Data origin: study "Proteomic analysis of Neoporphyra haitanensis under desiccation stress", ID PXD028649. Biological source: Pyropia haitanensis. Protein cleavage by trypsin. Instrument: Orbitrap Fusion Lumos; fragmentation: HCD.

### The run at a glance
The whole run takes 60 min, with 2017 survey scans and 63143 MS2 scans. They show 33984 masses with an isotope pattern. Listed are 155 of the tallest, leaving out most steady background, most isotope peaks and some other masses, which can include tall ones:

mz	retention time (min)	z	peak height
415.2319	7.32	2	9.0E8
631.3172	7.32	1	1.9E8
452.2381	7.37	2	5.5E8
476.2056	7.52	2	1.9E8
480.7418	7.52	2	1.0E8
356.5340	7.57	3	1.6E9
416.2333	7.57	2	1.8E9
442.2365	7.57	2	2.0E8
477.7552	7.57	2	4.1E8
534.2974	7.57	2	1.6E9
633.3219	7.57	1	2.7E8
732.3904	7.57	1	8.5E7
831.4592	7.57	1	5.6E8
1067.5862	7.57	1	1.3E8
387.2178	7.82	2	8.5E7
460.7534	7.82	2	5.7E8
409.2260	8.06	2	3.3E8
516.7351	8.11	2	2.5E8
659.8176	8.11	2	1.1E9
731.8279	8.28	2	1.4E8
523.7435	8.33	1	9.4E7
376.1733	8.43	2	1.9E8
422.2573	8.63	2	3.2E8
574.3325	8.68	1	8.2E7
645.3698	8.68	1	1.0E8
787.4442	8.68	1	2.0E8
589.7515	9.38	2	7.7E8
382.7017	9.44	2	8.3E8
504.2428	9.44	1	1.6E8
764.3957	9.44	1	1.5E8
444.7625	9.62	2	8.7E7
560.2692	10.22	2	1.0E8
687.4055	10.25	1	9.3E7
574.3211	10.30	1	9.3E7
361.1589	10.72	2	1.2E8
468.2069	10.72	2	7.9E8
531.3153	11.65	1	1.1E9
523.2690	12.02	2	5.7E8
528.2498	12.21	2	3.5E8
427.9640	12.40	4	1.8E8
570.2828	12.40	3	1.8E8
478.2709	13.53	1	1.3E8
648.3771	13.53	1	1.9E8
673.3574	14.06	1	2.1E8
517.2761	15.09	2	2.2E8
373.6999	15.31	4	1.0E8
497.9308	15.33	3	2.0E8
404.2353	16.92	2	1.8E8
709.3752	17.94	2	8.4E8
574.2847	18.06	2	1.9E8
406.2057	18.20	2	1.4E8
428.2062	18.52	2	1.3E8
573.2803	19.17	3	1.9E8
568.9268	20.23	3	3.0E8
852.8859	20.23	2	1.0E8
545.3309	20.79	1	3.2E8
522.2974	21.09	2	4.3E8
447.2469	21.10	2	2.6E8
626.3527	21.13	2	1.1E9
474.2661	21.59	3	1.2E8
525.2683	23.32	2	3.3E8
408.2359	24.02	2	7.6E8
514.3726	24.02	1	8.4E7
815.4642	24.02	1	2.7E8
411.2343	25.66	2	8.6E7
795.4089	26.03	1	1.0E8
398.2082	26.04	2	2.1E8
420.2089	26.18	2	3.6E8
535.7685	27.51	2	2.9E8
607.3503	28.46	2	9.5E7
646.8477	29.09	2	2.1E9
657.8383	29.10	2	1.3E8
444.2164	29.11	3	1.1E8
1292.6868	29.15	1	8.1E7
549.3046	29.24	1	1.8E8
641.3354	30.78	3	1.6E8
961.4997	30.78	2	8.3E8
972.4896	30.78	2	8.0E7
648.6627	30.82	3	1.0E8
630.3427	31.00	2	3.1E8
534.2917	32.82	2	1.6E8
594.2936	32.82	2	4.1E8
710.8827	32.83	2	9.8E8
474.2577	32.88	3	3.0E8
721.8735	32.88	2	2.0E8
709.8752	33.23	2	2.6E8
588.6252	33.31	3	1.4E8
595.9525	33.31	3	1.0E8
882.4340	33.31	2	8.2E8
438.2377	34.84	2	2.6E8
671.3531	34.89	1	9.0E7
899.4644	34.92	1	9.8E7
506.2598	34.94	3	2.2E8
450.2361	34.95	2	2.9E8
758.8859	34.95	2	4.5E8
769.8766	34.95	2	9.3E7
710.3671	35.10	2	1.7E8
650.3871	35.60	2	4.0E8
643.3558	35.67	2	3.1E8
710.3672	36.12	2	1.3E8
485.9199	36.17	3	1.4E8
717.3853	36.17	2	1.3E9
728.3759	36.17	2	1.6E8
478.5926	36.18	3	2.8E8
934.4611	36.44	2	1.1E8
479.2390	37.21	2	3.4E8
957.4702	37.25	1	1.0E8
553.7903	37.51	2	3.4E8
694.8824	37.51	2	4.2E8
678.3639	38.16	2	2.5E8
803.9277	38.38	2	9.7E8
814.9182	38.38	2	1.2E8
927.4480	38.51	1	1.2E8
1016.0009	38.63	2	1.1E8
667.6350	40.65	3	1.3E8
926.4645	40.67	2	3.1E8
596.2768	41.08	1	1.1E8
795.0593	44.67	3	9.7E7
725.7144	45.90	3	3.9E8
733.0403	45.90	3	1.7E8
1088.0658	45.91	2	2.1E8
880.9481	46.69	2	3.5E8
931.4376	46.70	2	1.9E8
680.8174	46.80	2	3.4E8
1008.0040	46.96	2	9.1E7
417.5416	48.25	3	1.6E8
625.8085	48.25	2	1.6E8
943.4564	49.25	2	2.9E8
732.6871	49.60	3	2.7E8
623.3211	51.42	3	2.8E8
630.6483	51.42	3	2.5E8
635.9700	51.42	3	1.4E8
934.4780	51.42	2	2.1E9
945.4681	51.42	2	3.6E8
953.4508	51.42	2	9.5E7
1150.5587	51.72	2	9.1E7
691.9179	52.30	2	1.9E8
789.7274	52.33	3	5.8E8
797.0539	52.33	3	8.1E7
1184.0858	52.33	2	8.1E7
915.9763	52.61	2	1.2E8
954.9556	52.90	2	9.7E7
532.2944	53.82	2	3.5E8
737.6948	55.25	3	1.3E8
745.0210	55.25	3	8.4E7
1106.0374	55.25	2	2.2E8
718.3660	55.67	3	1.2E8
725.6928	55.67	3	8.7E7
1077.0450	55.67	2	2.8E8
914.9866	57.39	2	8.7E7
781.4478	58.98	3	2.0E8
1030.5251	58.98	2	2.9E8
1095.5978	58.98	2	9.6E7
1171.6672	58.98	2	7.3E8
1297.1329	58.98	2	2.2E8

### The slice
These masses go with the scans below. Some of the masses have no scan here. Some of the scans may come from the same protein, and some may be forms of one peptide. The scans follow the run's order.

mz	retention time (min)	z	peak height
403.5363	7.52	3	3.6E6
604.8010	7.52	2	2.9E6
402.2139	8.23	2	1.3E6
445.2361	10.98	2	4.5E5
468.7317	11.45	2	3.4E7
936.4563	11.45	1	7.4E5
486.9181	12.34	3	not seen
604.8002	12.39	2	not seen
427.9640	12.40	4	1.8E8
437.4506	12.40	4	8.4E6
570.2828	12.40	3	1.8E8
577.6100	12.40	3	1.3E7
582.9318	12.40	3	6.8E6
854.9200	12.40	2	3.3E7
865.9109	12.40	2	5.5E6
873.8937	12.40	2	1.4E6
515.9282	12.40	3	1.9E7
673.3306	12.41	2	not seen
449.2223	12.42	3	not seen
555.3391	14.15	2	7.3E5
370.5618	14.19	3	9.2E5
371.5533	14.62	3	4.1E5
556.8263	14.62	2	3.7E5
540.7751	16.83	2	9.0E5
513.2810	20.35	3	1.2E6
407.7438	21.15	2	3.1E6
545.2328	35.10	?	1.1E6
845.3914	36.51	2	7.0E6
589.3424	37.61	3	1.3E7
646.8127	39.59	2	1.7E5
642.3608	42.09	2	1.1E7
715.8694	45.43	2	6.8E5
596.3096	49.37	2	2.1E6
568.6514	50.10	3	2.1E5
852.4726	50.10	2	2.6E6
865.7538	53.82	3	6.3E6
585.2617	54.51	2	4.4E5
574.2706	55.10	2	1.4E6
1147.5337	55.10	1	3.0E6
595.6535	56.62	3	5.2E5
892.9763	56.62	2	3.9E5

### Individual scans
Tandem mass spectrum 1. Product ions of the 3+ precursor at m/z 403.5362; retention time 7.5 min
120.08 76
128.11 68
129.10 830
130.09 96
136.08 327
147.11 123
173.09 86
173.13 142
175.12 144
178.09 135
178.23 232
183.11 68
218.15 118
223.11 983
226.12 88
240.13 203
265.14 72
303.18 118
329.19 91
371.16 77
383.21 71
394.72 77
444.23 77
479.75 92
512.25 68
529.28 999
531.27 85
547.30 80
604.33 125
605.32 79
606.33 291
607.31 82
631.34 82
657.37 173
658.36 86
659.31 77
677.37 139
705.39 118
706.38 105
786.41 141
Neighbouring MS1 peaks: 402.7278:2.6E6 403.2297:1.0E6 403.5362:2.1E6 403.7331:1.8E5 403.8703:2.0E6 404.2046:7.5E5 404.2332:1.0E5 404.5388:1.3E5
Identified fragments: 136.08 (imm. Y), 173.09 (AT internal), 175.12 (y1), 223.11 (a2), 265.14 (y5^2+), 303.18 (y3), 329.19 (y6^2+), 444.23 (y8^2+), 479.75 (y9^2+), 512.25 (y5-17), 529.28 (y5), 657.37 (y6), 786.41 (y7)
Leading candidate: SYATEKPEGAR (firm, 99%)
Source protein: Ribulose bisphosphate carboxylase small subunit (rbcS, Q760R4, Pyropia haitanensis)

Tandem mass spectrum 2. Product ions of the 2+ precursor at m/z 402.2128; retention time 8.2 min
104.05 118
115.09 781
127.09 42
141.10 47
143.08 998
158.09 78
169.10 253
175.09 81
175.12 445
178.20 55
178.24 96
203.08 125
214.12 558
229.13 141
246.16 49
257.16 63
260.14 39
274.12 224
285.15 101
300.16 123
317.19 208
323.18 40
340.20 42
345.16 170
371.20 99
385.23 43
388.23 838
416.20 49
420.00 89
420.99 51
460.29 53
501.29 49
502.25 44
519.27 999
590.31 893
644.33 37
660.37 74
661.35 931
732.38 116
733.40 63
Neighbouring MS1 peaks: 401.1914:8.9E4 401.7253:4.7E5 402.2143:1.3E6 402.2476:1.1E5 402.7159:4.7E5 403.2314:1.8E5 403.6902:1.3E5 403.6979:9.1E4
Identified fragments: 115.09 (a2), 143.08 (b2), 158.09 (y1-17), 175.12 (y1), 214.12 (b3), 257.16 (a4), 260.14 (y4^2+), 285.15 (b4), 345.16 (ASW internal), 519.27 (y4), 590.31 (y5), 661.35 (y6), 732.38 (y7)
Leading candidate: AAAAASWR (firm, 98%)
Source protein: Uncharacterized protein (I4F81_010494, A0ACC3CCV1, Pyropia yezoensis)

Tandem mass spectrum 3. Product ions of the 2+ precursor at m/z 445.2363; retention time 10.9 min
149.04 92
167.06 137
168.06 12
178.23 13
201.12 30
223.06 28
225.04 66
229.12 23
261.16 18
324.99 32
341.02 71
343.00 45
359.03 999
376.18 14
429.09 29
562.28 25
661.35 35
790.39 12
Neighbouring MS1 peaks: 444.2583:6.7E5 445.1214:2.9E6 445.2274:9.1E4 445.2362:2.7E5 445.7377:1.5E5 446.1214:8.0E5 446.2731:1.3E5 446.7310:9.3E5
Identified fragments: 201.12 (a2), 229.12 (b2), 261.16 (y3), 376.18 (y4), 562.28 (y6), 661.35 (y7), 790.39 (y8)
Leading candidate: VEVSVDGGK (good, 90%)
Source protein: Uncharacterized protein (I4F81_003302, A0ACC3BRX7, Pyropia yezoensis)

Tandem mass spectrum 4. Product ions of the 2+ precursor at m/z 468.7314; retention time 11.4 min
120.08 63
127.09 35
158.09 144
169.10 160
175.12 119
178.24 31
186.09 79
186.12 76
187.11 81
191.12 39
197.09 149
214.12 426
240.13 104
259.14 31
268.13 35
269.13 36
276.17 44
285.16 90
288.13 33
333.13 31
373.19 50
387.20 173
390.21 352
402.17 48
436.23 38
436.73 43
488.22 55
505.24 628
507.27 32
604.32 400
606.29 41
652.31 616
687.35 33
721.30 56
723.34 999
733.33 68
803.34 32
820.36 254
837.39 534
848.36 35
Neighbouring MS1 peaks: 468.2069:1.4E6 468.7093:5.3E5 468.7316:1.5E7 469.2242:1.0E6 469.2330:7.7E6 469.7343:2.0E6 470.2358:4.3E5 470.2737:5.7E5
Identified fragments: 120.08 (imm. F), 158.09 (y1-17), 175.12 (y1), 186.09 (NA internal), 186.12 (a2), 197.09 (b2-17), 214.12 (b2), 259.14 (y2-17), 268.13 (b3-17), 276.17 (y2), 285.16 (b3), 373.19 (y3-17), 390.21 (y3), 488.22 (y4-17), 505.24 (y4), 652.31 (y5), 723.34 (y6), 820.36 (y7-17), 837.39 (y7)
Leading candidate: VNAFDNTR (firm, 99%)
Source protein: Ribulose bisphosphate carboxylase small subunit (rbcS, Q760R4, Pyropia haitanensis)

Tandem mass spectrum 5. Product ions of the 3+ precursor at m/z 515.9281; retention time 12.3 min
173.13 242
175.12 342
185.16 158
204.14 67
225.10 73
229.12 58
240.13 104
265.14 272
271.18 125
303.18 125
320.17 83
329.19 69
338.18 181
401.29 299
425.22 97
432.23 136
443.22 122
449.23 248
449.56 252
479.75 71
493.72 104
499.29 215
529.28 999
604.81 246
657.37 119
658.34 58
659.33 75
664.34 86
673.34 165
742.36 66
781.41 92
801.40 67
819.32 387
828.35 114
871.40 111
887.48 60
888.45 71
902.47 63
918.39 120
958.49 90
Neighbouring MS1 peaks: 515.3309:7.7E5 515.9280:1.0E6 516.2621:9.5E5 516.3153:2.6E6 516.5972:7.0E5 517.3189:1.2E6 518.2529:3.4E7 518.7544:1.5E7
Compared with scan 1, the neutral mass is about 337.18 Da heavier. The peaks in common include scan 1's y1, y3, y5, y5^2+, y6, y6^2+ and y9^2+.
Identified fragments: 173.13 (a2), 175.12 (y1), 225.10 (HS internal), 265.14 (y5^2+), 303.18 (y3), 320.17 (b3-18), 329.19 (y6^2+), 338.18 (b3), 425.22 (b4), 432.23 (y4), 449.23 (y12^3+), 449.56 (y12^3+ 13C), 479.75 (y9^2+), 529.28 (y5), 604.81 (y11^2+), 657.37 (y6), 659.33 (b6), 664.34 (y12-18^2+), 673.34 (y12^2+), 742.36 (b7-18), 871.40 (b8-18), 887.48 (y8), 958.49 (y9)
Leading candidate: SLHSYATEKPEGAR (firm, 99%)
Source protein: Ribulose bisphosphate carboxylase small subunit (rbcS, Q760R4, Pyropia haitanensis)

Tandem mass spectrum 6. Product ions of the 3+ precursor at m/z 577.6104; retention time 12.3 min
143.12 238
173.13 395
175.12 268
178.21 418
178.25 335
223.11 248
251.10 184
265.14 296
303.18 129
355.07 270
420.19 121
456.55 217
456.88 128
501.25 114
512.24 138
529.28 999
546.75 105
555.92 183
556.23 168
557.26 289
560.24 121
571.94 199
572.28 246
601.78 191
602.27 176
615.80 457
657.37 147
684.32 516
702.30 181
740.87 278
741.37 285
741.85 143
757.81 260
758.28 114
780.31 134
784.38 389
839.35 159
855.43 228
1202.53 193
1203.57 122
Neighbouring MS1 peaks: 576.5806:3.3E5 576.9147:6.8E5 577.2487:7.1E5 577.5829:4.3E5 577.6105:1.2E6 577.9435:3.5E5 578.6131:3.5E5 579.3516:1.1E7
Against scan 5, this peptide measures about 185.05 Da heavier. The two peak together, so the shorter may have broken off the longer in the ion source. The peaks in common include scan 5's y1, y3, y5, y5^2+ and y6. Moved by the same mass, divided by the ion's charge: that scan's y9^2+ to 572.28 (y10^2+ here).
Identified fragments: 175.12 (y1), 223.11 (a2), 251.10 (b2), 265.14 (y5^2+), 303.18 (y3), 456.55 (y12^3+), 501.25 (b4), 512.24 (y5-17), 529.28 (y5), 571.94 (p-17^3+), 572.28 (y10^2+), 601.78 (b10^2+), 615.80 (y11^2+), 657.37 (y6), 684.32 (y12^2+), 740.87 (y13^2+), 784.38 (y14^2+)
Leading candidate: YSLHSYATEKPEGAR with a sodium ion in place of a proton (+21.982 Da) (unlocalised) (good, 90%)
Source protein: Ribulose bisphosphate carboxylase small subunit (rbcS, Q760R4, Pyropia haitanensis)

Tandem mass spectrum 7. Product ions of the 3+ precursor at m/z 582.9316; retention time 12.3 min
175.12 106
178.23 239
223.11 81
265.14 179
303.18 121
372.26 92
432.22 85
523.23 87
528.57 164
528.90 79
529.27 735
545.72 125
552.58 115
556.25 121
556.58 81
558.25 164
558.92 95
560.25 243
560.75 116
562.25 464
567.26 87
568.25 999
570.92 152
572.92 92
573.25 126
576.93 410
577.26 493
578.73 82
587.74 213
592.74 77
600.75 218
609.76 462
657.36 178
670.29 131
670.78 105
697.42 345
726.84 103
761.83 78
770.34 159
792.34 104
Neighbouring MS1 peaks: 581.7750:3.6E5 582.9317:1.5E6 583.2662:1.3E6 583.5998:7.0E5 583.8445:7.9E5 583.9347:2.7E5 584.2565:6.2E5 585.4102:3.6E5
Identified fragments: 175.12 (y1), 223.11 (a2), 265.14 (y5^2+), 303.18 (y3), 432.22 (y4), 528.57 (y14^3+), 529.27 (y5), 545.72 (b9^2+), 576.93 (p-18^3+), 577.26 (p-17^3+), 600.75 (b10-18^2+), 609.76 (b10^2+), 657.36 (y6), 792.34 (y14^2+)
Leading candidate: YSLHSYATEKPEGAR plus a calcium ion in place of two protons (+37.947 Da), site not determined (tentative, 40%)
Source protein: Ribulose bisphosphate carboxylase small subunit (rbcS, Q760R4, Pyropia haitanensis), if the peptide is right

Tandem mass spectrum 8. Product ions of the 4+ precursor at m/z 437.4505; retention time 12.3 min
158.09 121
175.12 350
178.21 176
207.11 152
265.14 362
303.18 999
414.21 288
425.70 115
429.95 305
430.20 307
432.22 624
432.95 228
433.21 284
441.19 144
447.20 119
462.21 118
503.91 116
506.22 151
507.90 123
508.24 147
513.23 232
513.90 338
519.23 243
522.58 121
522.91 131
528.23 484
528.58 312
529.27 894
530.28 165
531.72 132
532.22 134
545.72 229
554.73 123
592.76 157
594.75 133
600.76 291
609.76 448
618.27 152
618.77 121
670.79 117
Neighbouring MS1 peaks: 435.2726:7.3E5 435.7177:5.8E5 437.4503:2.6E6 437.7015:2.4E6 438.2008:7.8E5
Relative to scan 6, this peptide measures about 15.96 Da heavier. The peaks in common include that scan's y1, y3, y5 and y5^2+. Moved by the same mass, divided by the ion's charge: that scan's b10^2+ to 609.76.
Identified fragments: 158.09 (y1-17), 175.12 (y1), 265.14 (y5^2+), 303.18 (y3), 414.21 (y4-18), 432.22 (y4), 432.95 (p-18^4+), 462.21 (b8^2+), 528.58 (y14^3+), 529.27 (y5), 545.72 (b9^2+), 600.76 (b10-18^2+), 609.76 (b10^2+)
Leading candidate: YSLHSYATEKPEGAR with a calcium ion in place of two protons (+37.947 Da) (unlocalised) (good, 90%)
Source protein: Ribulose bisphosphate carboxylase small subunit (rbcS, Q760R4, Pyropia haitanensis)

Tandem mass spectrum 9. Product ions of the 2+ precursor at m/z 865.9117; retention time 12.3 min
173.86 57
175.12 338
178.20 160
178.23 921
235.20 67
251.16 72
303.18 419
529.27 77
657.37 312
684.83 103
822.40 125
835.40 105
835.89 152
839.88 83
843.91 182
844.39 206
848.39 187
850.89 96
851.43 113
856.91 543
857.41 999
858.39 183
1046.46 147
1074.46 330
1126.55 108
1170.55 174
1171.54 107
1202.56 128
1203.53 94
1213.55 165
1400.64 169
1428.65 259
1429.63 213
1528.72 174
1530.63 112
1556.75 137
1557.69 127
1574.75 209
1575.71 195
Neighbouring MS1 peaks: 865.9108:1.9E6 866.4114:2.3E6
Identified fragments: 175.12 (y1), 303.18 (y3), 529.27 (y5), 657.37 (y6), 856.91 (p-18^2+), 857.41 (p-17^2+), 1046.46 (a9), 1074.46 (b9), 1202.56 (b10), 1213.55 (y11-17), 1400.64 (a12), 1428.65 (b12)
Leading candidate: YSLHSYATEKPEGAR with a sodium ion in place of a proton (+21.982 Da); the site is not settled (speculative, 30%)
Source protein: Ribulose bisphosphate carboxylase small subunit (rbcS, Q760R4, Pyropia haitanensis), if the peptide is right

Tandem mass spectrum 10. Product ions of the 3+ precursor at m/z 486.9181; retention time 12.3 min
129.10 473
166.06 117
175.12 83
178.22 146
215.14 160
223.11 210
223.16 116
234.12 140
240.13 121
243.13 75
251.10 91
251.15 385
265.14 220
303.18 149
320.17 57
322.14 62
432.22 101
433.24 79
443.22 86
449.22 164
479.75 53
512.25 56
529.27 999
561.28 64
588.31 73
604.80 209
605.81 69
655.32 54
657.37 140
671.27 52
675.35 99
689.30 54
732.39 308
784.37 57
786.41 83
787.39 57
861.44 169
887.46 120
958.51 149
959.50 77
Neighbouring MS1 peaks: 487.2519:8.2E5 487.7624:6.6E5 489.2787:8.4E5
Compared with scan 5, this peptide measures about 87.03 Da lighter. The peaks in common include scan 5's y4, y5, y5^2+, y6, y8, y9^2+, y11^2+ and y12^3+. Shifted by that mass: that scan's b3 to 251.15 (b2 here).
Identified fragments: 175.12 (y1), 223.11 (SY-28 internal), 223.16 (a2), 251.10 (SY internal), 251.15 (b2), 265.14 (y5^2+), 303.18 (y3), 320.17 (b3-18), 432.22 (y4), 449.22 (y12^3+), 479.75 (y9^2+), 512.25 (y5-17), 529.27 (y5), 561.28 (y10^2+), 604.80 (y11^2+), 655.32 (b6-18), 657.37 (y6), 784.37 (b7-18), 786.41 (y7), 887.46 (y8), 958.51 (y9)
Leading candidate: LHSYATEKPEGAR (firm, 99%)
Source protein: Ribulose bisphosphate carboxylase small subunit (rbcS, Q760R4, Pyropia haitanensis)

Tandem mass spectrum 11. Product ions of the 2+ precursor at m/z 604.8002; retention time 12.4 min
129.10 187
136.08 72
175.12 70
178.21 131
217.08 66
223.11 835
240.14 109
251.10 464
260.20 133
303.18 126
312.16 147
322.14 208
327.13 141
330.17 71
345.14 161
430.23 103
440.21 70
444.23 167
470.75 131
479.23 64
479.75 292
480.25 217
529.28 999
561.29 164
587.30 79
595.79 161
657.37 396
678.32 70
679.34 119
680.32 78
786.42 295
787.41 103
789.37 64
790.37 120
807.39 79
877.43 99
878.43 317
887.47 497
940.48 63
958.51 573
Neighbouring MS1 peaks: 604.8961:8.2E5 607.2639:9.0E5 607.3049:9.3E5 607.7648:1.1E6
Same neutral mass as scan 1, in a different charge state, but 5 min later. The peaks in common include that scan's y1, y3, y5, y6, y7, y8^2+ and y9^2+.
Identified fragments: 136.08 (imm. Y), 175.12 (y1), 223.11 (a2), 251.10 (b2), 303.18 (y3), 322.14 (b3), 430.23 (ATEK internal), 444.23 (y8^2+), 470.75 (y9-18^2+), 479.75 (y9^2+), 529.28 (y5), 561.29 (y10^2+), 595.79 (p-18^2+), 657.37 (y6), 680.32 (b6), 786.42 (y7), 887.47 (y8), 940.48 (y9-18), 958.51 (y9)
Leading candidate: SYATEKPEGAR (firm, 99%)
Source protein: Ribulose bisphosphate carboxylase small subunit (rbcS, Q760R4, Pyropia haitanensis)

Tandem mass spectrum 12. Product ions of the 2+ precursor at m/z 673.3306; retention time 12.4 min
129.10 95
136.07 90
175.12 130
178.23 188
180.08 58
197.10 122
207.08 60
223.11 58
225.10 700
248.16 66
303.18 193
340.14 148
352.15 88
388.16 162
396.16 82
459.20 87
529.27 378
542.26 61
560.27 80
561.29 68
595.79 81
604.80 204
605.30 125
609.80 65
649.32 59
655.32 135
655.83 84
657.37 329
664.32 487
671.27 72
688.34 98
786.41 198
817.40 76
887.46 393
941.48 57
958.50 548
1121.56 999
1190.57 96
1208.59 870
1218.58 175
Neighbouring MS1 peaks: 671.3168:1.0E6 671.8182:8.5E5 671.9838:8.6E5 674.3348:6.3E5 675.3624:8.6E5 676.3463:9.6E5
Relative to scan 10, the neutral mass is about 113.09 Da lighter. The peaks in common include that scan's y3, y5, y6, y7, y8, y9, y10^2+ and y11^2+.
Identified fragments: 136.07 (imm. Y), 175.12 (y1), 197.10 (a2), 207.08 (b2-18), 225.10 (b2), 303.18 (y3), 388.16 (b3), 459.20 (b4), 529.27 (y5), 561.29 (y10^2+), 595.79 (y11-18^2+), 604.80 (y11^2+), 657.37 (y6), 664.32 (p-18^2+), 671.27 (b6-18), 786.41 (y7), 887.46 (y8), 941.48 (y9-17), 958.50 (y9), 1121.56 (y10), 1190.57 (y11-18), 1208.59 (y11)
Leading candidate: HSYATEKPEGAR (firm, 99%)
Source protein: Ribulose bisphosphate carboxylase small subunit (rbcS, Q760R4, Pyropia haitanensis)

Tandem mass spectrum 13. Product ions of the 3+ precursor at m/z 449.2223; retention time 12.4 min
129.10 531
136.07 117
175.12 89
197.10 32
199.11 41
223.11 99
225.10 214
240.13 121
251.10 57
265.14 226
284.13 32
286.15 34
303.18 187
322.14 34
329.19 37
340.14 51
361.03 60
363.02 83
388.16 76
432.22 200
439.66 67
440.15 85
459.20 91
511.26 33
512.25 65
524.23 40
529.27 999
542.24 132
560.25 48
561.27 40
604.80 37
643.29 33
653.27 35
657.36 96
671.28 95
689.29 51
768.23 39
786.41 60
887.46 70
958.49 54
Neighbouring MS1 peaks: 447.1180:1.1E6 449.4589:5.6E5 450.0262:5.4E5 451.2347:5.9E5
Same neutral mass as scan 12, at another charge and at about the same time. Shared peaks include that scan's y1, y3, y5, y6, y7, y8, y9 and y11^2+.
Identified fragments: 136.07 (imm. Y), 175.12 (y1), 197.10 (a2), 223.11 (SY-28 internal), 225.10 (b2), 251.10 (SY internal), 265.14 (y5^2+), 284.13 (PEG internal), 286.15 (y3-17), 303.18 (y3), 322.14 (SYA internal), 329.19 (y6^2+), 388.16 (b3), 432.22 (y4), 459.20 (b4), 511.26 (y5-18), 512.25 (y5-17), 529.27 (y5), 542.24 (b5-18), 560.25 (b5), 604.80 (y11^2+), 657.36 (y6), 671.28 (b6-18), 689.29 (b6), 786.41 (y7), 887.46 (y8), 958.49 (y9)
Leading candidate: HSYATEKPEGAR (firm, 99%)
Source protein: Ribulose bisphosphate carboxylase small subunit (rbcS, Q760R4, Pyropia haitanensis)

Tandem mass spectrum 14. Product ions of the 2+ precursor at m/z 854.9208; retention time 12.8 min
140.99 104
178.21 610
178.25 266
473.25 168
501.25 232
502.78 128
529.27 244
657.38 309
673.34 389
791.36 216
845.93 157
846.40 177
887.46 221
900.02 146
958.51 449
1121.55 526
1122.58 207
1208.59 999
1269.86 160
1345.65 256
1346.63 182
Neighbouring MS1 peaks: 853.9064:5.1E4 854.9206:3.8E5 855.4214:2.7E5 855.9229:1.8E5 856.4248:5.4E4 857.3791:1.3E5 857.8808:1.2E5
Against scan 6, the neutral mass is about 21.98 Da lighter. The peaks in common include scan 6's b4, y5 and y6.
Identified fragments: 473.25 (a4), 501.25 (b4), 529.27 (y5), 657.38 (y6), 845.93 (p-18^2+), 846.40 (p-17^2+), 887.46 (y8), 958.51 (y9), 1121.55 (y10), 1208.59 (y11), 1345.65 (y12)
Leading candidate: YSLHSYATEKPEGAR (firm, 99%)
Source protein: Ribulose bisphosphate carboxylase small subunit (rbcS, Q760R4, Pyropia haitanensis)

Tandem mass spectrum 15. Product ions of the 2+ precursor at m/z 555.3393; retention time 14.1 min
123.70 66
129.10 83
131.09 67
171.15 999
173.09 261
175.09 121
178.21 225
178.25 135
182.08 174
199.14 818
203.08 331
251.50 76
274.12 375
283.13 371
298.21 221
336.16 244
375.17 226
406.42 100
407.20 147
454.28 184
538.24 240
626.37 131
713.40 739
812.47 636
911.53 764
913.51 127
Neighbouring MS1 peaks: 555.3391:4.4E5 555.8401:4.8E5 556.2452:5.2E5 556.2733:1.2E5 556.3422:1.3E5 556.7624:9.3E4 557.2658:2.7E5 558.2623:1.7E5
Identified fragments: 129.10 (y1-18), 171.15 (a2), 173.09 (TA internal), 199.14 (b2), 298.21 (b3), 454.28 (y4), 626.37 (y6), 713.40 (y7), 812.47 (y8), 911.53 (y9)
Leading candidate: VVVVSTAHGLK (firm, 99%)
Source protein: Uncharacterized protein (I4F81_009152, A0ACC3C9I3, Pyropia yezoensis)

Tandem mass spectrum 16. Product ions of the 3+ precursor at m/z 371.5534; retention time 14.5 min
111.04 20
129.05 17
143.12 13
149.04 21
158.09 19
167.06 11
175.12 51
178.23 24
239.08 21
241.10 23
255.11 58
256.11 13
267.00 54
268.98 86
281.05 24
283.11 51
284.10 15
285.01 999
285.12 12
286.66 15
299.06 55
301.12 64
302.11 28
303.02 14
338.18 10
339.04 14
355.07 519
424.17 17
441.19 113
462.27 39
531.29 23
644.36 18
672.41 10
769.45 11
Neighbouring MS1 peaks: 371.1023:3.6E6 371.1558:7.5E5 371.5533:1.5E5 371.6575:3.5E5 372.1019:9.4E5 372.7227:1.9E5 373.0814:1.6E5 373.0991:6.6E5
Identified fragments: 158.09 (y1-17), 175.12 (y1), 462.27 (y4), 672.41 (y6), 769.45 (y7)
Leading candidate: TNKPPISLSR (good, 90%)
Source protein: Uncharacterized protein (I4F81_005827, A0ACC3BYX8, Pyropia yezoensis)

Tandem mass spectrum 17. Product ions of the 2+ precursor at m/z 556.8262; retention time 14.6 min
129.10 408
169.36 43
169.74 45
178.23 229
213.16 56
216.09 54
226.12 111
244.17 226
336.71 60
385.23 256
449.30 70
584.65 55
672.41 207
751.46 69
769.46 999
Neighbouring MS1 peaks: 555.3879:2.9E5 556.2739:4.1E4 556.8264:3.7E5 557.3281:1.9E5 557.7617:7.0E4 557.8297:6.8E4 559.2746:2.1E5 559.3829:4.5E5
Identified fragments: 216.09 (b2), 336.71 (y6^2+), 385.23 (y7^2+), 672.41 (y6), 769.46 (y7)
Leading candidate: TNKPPISLSR (good, 90%)
Source protein: Uncharacterized protein (I4F81_005827, A0ACC3BYX8, Pyropia yezoensis)

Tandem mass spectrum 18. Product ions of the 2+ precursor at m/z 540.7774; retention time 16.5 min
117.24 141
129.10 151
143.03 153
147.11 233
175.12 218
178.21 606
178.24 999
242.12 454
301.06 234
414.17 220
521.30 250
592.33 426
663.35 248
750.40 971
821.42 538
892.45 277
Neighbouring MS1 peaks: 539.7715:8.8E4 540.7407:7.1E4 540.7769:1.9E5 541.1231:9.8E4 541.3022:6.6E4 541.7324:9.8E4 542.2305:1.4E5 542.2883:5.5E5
Identified fragments: 175.12 (y1), 242.12 (b3-18), 592.33 (y6), 663.35 (y7), 750.40 (y8), 821.42 (y9), 892.45 (y10)
Leading candidate: TSAASAAAAGFR (firm, 98%)
Source protein: Uncharacterized protein (I4F81_003795, A0ACC3BT57, Pyropia yezoensis)

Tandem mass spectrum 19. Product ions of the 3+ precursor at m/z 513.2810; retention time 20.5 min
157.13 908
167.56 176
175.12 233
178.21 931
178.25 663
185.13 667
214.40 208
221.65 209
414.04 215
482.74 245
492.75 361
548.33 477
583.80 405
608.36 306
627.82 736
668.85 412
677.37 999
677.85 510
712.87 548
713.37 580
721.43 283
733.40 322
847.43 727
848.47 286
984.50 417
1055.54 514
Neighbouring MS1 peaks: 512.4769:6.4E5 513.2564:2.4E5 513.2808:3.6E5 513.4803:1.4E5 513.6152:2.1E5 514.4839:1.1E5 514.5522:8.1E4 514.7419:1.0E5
Identified fragments: 157.13 (a2), 175.12 (y1), 185.13 (b2), 492.75 (y8^2+), 583.80 (y10-17^2+), 627.82 (y11^2+), 668.85 (y12-17^2+), 677.37 (y12^2+), 712.87 (y13^2+), 733.40 (y6), 847.43 (y7), 984.50 (y8), 1055.54 (y9)
Leading candidate: LAVAQAHNANPLYR (firm, 99%)
Source protein: Uncharacterized protein (I4F81_009152, A0ACC3C9I3, Pyropia yezoensis)

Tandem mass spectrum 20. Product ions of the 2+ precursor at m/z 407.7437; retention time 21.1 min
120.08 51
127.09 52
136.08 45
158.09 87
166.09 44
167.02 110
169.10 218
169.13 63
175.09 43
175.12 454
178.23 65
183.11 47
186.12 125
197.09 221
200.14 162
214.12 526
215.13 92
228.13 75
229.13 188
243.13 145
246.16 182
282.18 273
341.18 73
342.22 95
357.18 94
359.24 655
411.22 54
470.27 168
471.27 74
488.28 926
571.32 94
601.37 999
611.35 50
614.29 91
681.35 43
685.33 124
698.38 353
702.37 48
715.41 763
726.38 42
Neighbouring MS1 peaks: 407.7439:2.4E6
Identified fragments: 158.09 (y1-17), 175.12 (y1), 186.12 (a2), 197.09 (b2-17), 200.14 (NI-28 internal), 214.12 (b2), 228.13 (NI internal), 229.13 (y2-17), 243.13 (IE internal), 246.16 (y2), 342.22 (y3-17), 357.18 (NIE internal), 359.24 (y3), 470.27 (y4-18), 488.28 (y4), 601.37 (y5), 698.38 (y6-17), 715.41 (y6)
Leading candidate: VNIEIAR (firm, 99%)
Source protein: Uncharacterized protein (I4F81_010283, A0ACC3CD80, Pyropia yezoensis)

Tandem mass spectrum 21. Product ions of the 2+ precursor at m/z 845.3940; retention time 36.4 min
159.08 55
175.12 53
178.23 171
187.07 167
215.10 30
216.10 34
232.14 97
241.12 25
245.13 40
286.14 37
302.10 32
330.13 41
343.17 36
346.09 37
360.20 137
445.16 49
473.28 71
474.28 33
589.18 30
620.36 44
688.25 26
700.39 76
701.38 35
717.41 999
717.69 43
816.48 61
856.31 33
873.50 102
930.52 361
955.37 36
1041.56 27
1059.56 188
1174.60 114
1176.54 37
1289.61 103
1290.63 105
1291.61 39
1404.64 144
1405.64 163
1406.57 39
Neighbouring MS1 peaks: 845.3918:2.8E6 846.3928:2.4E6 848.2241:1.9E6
Identified fragments: 159.08 (a2), 175.12 (y1), 187.07 (b2), 215.10 (VD internal), 232.14 (y2), 245.13 (PF internal), 286.14 (b3), 302.10 (DEG internal), 330.13 (VDD internal), 343.17 (y3-17), 346.09 (DDD internal), 360.20 (y3), 445.16 (VDDD internal), 473.28 (y4), 620.36 (y5), 700.39 (y6-17), 717.41 (y6), 816.48 (y7), 856.31 (b9-18), 873.50 (y8), 930.52 (y9), 955.37 (b10-18), 1041.56 (y10-18), 1059.56 (y10), 1174.60 (y11), 1289.61 (y12), 1404.64 (y13), 1405.64 (y13 13C)
Leading candidate: GEVDDDEGGVPFLQGR (firm, 99%)
Source protein: Uncharacterized protein (I4F81_010283, A0ACC3CD80, Pyropia yezoensis)

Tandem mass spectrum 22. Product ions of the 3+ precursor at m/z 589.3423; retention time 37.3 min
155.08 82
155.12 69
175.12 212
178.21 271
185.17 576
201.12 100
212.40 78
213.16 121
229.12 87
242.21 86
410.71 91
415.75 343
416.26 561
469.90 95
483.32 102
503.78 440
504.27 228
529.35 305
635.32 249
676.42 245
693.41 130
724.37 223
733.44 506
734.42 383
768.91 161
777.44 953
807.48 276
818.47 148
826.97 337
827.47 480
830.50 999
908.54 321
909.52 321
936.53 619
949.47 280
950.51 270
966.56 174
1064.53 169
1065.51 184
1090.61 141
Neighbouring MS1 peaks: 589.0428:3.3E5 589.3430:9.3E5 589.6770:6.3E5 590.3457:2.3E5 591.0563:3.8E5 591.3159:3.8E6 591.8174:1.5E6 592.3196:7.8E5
Identified fragments: 155.08 (PG internal), 175.12 (y1), 185.17 (a2), 213.16 (b2), 415.75 (y7^2+), 416.26 (y3), 483.32 (b4), 529.35 (y4), 676.42 (y5), 733.44 (y6), 768.91 (y13-17^2+), 777.44 (y13^2+), 807.48 (b7), 818.47 (y14-17^2+), 826.97 (y14^2+), 827.47 (y14^2+ 13C), 830.50 (y7), 908.54 (a8), 936.53 (b8), 1090.61 (b10)
Leading candidate: IVNRPINEPGFLLQR (firm, 99%)
Source protein: Ribulose bisphosphate carboxylase small subunit (rbcS, Q760R4, Pyropia haitanensis)

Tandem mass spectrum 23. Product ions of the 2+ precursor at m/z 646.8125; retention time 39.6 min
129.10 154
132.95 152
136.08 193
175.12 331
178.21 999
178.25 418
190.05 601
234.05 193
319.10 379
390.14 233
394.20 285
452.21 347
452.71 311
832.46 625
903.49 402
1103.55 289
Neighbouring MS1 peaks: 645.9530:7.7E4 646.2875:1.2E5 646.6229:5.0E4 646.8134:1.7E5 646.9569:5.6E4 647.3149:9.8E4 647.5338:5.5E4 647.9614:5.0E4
Identified fragments: 175.12 (y1), 190.05 (b1), 319.10 (b2), 390.14 (b3), 832.46 (y8), 903.49 (y9)
Leading candidate: (+42.01)-M(+15.99)EAASGALSELR (good, 90%)
Source protein: Uncharacterized protein (I4F81_003302, A0ACC3BRX7, Pyropia yezoensis)

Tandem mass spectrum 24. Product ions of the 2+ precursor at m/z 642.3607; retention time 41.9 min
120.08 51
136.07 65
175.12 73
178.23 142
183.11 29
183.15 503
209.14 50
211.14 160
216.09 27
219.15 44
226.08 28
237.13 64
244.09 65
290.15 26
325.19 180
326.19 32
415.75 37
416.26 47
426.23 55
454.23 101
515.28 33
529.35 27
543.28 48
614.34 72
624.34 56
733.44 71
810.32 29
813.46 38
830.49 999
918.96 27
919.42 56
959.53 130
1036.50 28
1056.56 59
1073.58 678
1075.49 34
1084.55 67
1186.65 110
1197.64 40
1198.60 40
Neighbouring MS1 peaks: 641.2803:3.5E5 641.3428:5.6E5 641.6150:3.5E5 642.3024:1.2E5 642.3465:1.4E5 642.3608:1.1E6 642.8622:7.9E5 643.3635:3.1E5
Compared with scan 22, this peptide measures about 482.30 Da lighter. Recurring here: that scan's y1, y3, y4, y6, y7 and y7^2+. Moved by the same mass: scan 22's b8 to 454.23 (b4 here).
Identified fragments: 120.08 (imm. F), 175.12 (y1), 183.15 (a2), 211.14 (b2), 226.08 (NE-18 internal), 244.09 (NE internal), 325.19 (b3), 415.75 (y7^2+), 416.26 (y3), 426.23 (a4), 454.23 (b4), 529.35 (y4), 733.44 (y6), 813.46 (y7-17), 830.49 (y7), 959.53 (y8), 1056.56 (y9-17), 1073.58 (y9), 1186.65 (y10)
Leading candidate: PINEPGFLLQR (firm, 99%)
Source protein: Ribulose bisphosphate carboxylase small subunit (rbcS, Q760R4, Pyropia haitanensis)

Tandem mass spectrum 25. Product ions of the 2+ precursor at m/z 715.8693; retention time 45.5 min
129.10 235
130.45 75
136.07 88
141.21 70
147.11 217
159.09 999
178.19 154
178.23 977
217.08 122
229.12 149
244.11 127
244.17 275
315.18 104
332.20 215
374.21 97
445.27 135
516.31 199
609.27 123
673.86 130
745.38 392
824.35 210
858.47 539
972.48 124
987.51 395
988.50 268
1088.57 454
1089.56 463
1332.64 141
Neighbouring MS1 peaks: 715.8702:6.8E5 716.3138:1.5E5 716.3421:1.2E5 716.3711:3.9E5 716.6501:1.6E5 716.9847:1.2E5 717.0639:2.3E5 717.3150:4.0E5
Identified fragments: 129.10 (a2), 147.11 (y1), 159.09 (imm. W), 244.11 (GW internal), 315.18 (a3), 332.20 (y3), 445.27 (y4), 516.31 (y5), 745.38 (y7), 858.47 (y8), 987.51 (y9), 1088.57 (y10)
Leading candidate: VGWTELNN(+0.98)ALNAK (fair, 65%) or VGWTELN(+0.98)NALNAK (speculative, 35%)
Source protein: Uncharacterized protein (I4F81_003302, A0ACC3BRX7, Pyropia yezoensis)

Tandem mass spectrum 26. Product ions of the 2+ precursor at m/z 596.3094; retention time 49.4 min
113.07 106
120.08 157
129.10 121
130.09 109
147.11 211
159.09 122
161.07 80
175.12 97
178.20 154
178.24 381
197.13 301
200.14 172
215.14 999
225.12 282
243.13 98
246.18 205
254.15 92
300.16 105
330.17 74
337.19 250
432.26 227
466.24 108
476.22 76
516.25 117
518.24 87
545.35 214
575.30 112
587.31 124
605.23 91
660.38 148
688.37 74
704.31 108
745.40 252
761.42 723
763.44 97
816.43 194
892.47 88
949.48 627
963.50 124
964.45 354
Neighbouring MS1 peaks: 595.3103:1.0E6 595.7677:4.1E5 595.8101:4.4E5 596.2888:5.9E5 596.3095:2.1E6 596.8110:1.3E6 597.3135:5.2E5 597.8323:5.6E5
Identified fragments: 129.10 (y1-18), 130.09 (y1-17), 147.11 (y1), 159.09 (imm. W), 215.14 (a2), 225.12 (b2-18), 243.13 (b2), 246.18 (y2), 300.16 (b3), 330.17 (TDL internal), 432.26 (y3), 466.24 (y8-18^2+), 516.25 (TDLW internal), 545.35 (y4), 587.31 (p-18^2+), 660.38 (y5), 761.42 (y6), 892.47 (y7), 949.48 (y8)
Leading candidate: ELGMTDLWVK (firm, 99%)
Source protein: Uncharacterized protein (I4F81_009152, A0ACC3C9I3, Pyropia yezoensis)

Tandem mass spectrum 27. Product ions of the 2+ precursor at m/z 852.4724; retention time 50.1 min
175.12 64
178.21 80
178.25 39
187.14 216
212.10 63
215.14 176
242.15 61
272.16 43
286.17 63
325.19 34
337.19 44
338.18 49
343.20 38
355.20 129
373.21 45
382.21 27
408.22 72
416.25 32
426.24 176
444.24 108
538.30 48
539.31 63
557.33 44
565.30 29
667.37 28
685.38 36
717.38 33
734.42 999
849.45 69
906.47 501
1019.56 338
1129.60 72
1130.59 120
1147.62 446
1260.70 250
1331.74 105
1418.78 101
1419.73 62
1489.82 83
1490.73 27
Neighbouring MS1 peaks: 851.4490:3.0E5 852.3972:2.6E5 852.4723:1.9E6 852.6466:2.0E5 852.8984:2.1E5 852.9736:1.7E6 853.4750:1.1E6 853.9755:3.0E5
Identified fragments: 175.12 (y1), 187.14 (a2), 215.14 (b2), 242.15 (IQ internal), 272.16 (LAS internal), 286.17 (b3), 338.18 (y2), 343.20 (LASA internal), 355.20 (b4-18), 373.21 (b4), 416.25 (a5), 426.24 (b5-18), 444.24 (b5), 538.30 (y4), 539.31 (b6-18), 557.33 (b6), 565.30 (y10-18^2+), 667.37 (b7-18), 685.38 (b7), 717.38 (y6-17), 734.42 (y6), 849.45 (y7), 906.47 (y8), 1019.56 (y9), 1129.60 (y10-18), 1130.59 (y10-17), 1147.62 (y10), 1260.70 (y11), 1331.74 (y12), 1418.78 (y13), 1489.82 (y14)
Leading candidate: TLASAIQIGDPVSIYR (firm, 99%)
Source protein: Uncharacterized protein (I4F81_009152, A0ACC3C9I3, Pyropia yezoensis)

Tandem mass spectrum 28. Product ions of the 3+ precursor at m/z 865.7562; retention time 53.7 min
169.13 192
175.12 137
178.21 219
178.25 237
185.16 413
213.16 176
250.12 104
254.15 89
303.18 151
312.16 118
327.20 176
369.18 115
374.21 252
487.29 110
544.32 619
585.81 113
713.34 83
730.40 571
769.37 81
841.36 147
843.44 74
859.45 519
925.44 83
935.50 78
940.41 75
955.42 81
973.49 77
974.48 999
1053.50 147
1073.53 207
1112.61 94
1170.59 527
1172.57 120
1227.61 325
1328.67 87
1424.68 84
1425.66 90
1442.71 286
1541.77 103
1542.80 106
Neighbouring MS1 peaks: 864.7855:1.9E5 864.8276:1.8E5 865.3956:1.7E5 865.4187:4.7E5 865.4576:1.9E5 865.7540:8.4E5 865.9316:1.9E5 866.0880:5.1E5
Identified fragments: no assignments
Leading candidate: unknown

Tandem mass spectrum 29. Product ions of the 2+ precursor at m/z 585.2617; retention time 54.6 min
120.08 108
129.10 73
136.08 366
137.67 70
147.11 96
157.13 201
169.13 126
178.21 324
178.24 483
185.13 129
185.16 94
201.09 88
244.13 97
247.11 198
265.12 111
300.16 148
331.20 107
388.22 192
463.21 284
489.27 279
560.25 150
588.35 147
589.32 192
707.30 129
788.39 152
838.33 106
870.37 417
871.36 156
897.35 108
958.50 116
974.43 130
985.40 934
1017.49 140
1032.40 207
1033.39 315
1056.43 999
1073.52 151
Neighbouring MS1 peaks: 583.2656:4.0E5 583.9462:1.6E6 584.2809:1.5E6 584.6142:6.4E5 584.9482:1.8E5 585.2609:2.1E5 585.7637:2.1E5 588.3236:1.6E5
Identified fragments: 120.08 (imm. F), 136.08 (imm. Y), 157.13 (a2), 185.13 (b2), 300.16 (b3), 707.30 (y6), 870.37 (y7), 985.40 (y8), 1056.43 (y9)
Leading candidate: IADYFVESGF with a sodium ion in place of a proton (+21.982 Da) (unlocalised) (speculative, 25%)
Source protein: Uncharacterized protein (I4F81_010283, A0ACC3CD80, Pyropia yezoensis), if the peptide is right

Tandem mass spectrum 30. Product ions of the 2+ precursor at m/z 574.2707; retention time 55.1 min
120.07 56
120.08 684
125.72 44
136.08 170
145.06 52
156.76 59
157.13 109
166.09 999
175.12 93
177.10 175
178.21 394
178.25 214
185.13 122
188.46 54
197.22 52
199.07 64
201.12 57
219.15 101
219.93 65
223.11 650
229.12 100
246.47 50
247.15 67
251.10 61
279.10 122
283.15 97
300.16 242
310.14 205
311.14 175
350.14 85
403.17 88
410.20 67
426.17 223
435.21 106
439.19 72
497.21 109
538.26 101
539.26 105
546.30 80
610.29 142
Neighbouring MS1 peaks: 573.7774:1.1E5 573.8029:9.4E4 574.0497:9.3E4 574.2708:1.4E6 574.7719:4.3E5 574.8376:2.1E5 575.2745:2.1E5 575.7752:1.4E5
Identified fragments: 120.08 (imm. F), 136.08 (imm. Y), 157.13 (a2), 166.09 (y1), 185.13 (b2), 201.12 (VE-28 internal), 219.15 (FV-28 internal), 223.11 (y2), 229.12 (VE internal), 247.15 (FV internal), 251.10 (DY-28 internal), 279.10 (DY internal), 283.15 (YF-28 internal), 300.16 (b3), 310.14 (y3), 311.14 (YF internal), 350.14 (ADY internal), 439.19 (y4), 538.26 (y5), 610.29 (b5)
Leading candidate: IADYFVESGF (firm, 99%)
Source protein: Uncharacterized protein (I4F81_010283, A0ACC3CD80, Pyropia yezoensis)

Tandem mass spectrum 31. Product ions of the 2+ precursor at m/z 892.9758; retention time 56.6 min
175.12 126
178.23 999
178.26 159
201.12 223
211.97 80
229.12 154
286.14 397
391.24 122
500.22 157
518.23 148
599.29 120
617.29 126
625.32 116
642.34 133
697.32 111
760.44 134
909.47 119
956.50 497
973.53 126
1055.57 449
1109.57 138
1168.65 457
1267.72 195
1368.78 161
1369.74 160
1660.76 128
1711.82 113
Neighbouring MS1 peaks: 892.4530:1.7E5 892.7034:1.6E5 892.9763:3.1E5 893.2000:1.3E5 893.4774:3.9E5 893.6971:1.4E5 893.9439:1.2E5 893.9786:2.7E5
Identified fragments: 201.12 (a2), 229.12 (b2), 286.14 (b3), 391.24 (y3), 500.22 (b5-18), 518.23 (b5), 599.29 (b6-18), 617.29 (b6), 625.32 (y5-17), 642.34 (y5), 956.50 (y8), 1055.57 (y9), 1168.65 (y10), 1267.72 (y11), 1368.78 (y12)
Leading candidate: DLGMTVLVSQVNHMIK (firm, 99%)
Source protein: Uncharacterized protein (I4F81_009152, A0ACC3C9I3, Pyropia yezoensis)

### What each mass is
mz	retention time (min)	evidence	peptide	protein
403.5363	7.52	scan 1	SYATEKPEGAR	rbcS
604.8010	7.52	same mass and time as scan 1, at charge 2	SYATEKPEGAR	rbcS
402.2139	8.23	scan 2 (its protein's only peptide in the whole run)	AAAAASWR	Uncharacterized protein (A0ACC3CCV1) (rests on one peptide)
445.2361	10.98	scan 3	VEVSVDGGK	Uncharacterized protein (A0ACC3BRX7)
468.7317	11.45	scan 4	VNAFDNTR	rbcS
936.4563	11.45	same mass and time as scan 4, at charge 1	VNAFDNTR	rbcS
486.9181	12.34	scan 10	LHSYATEKPEGAR	rbcS
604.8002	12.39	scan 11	SYATEKPEGAR	rbcS
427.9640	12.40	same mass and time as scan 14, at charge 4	YSLHSYATEKPEGAR	rbcS
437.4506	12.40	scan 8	YSLHSYATEKPEGAR + a calcium ion in place of two protons (+37.947 Da) (site open)	rbcS
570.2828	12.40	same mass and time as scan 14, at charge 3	YSLHSYATEKPEGAR	rbcS
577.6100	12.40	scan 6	YSLHSYATEKPEGAR with a sodium ion in place of a proton (+21.982 Da) (unlocalised)	rbcS
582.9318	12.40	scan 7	YSLHSYATEKPEGAR with a calcium ion in place of two protons (+37.947 Da); the site is not settled (only a guess)	rbcS, if the peptide is right
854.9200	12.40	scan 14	YSLHSYATEKPEGAR	rbcS
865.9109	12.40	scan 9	YSLHSYATEKPEGAR with a sodium ion in place of a proton (+21.982 Da) (unlocalised) (only a guess)	rbcS, if the peptide is right
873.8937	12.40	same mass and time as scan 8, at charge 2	YSLHSYATEKPEGAR with a calcium ion in place of two protons (+37.947 Da); the site is not settled	rbcS
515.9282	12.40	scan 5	SLHSYATEKPEGAR	rbcS
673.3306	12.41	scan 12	HSYATEKPEGAR	rbcS
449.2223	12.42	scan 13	HSYATEKPEGAR	rbcS
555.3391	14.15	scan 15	VVVVSTAHGLK	Uncharacterized protein (A0ACC3C9I3)
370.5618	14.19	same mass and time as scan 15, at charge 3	VVVVSTAHGLK	Uncharacterized protein (A0ACC3C9I3)
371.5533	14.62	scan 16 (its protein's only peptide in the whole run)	TNKPPISLSR	Uncharacterized protein (A0ACC3BYX8) (rests on one peptide)
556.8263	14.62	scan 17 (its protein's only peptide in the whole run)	TNKPPISLSR	Uncharacterized protein (A0ACC3BYX8) (rests on one peptide)
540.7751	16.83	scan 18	TSAASAAAAGFR	Uncharacterized protein (A0ACC3BT57)
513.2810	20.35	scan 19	LAVAQAHNANPLYR	Uncharacterized protein (A0ACC3C9I3)
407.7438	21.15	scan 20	VNIEIAR	Uncharacterized protein (A0ACC3CD80)
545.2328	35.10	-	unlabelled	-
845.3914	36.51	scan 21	GEVDDDEGGVPFLQGR	Uncharacterized protein (A0ACC3CD80)
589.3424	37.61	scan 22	IVNRPINEPGFLLQR	rbcS
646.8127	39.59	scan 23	(+42.01)-M(+15.99)EAASGALSELR	Uncharacterized protein (A0ACC3BRX7)
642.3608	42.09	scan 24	PINEPGFLLQR	rbcS
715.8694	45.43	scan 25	VGWTELNN(+0.98)ALNAK (site uncertain)	Uncharacterized protein (A0ACC3BRX7)
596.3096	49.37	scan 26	ELGMTDLWVK	Uncharacterized protein (A0ACC3C9I3)
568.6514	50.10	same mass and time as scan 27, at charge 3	TLASAIQIGDPVSIYR	Uncharacterized protein (A0ACC3C9I3)
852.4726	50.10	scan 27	TLASAIQIGDPVSIYR	Uncharacterized protein (A0ACC3C9I3)
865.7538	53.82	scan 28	unlabelled	-
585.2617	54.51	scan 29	IADYFVESGF with a sodium ion in place of a proton (+21.982 Da) (unlocalised) (only a guess)	Uncharacterized protein (A0ACC3CD80), if the peptide is right
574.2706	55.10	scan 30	IADYFVESGF	Uncharacterized protein (A0ACC3CD80)
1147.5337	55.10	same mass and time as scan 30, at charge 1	IADYFVESGF	Uncharacterized protein (A0ACC3CD80)
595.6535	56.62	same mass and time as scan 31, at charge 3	DLGMTVLVSQVNHMIK	Uncharacterized protein (A0ACC3C9I3)
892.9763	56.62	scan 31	DLGMTVLVSQVNHMIK	Uncharacterized protein (A0ACC3C9I3)

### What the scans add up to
- Scans 1, 4, 5, 6, 8, 10, 11, 12, 13, 14, 22 and 24: 8 peptides of Ribulose bisphosphate carboxylase small subunit (rbcS, Q760R4, Pyropia haitanensis). These scans cover residues 82-89, 99-113 and 123-137 of its 138 residues. Scans 7 and 9 may belong here too.
- Scans 3, 23 and 25: 3 peptides of Uncharacterized protein (I4F81_003302, A0ACC3BRX7, Pyropia yezoensis). These scans cover residues 1-12, 94-106 and 422-430 of its 956 residues.
- Scans 15, 19, 26, 27 and 31: 5 peptides of Uncharacterized protein (I4F81_009152, A0ACC3C9I3, Pyropia yezoensis). These scans cover residues 197-206, 218-233, 376-389, 406-421 and 481-491 of its 535 residues.
- Scans 20, 21 and 30: 3 peptides of Uncharacterized protein (I4F81_010283, A0ACC3CD80, Pyropia yezoensis). These scans cover residues 74-89 and 127-143 of its 143 residues. Scan 29 may belong here too.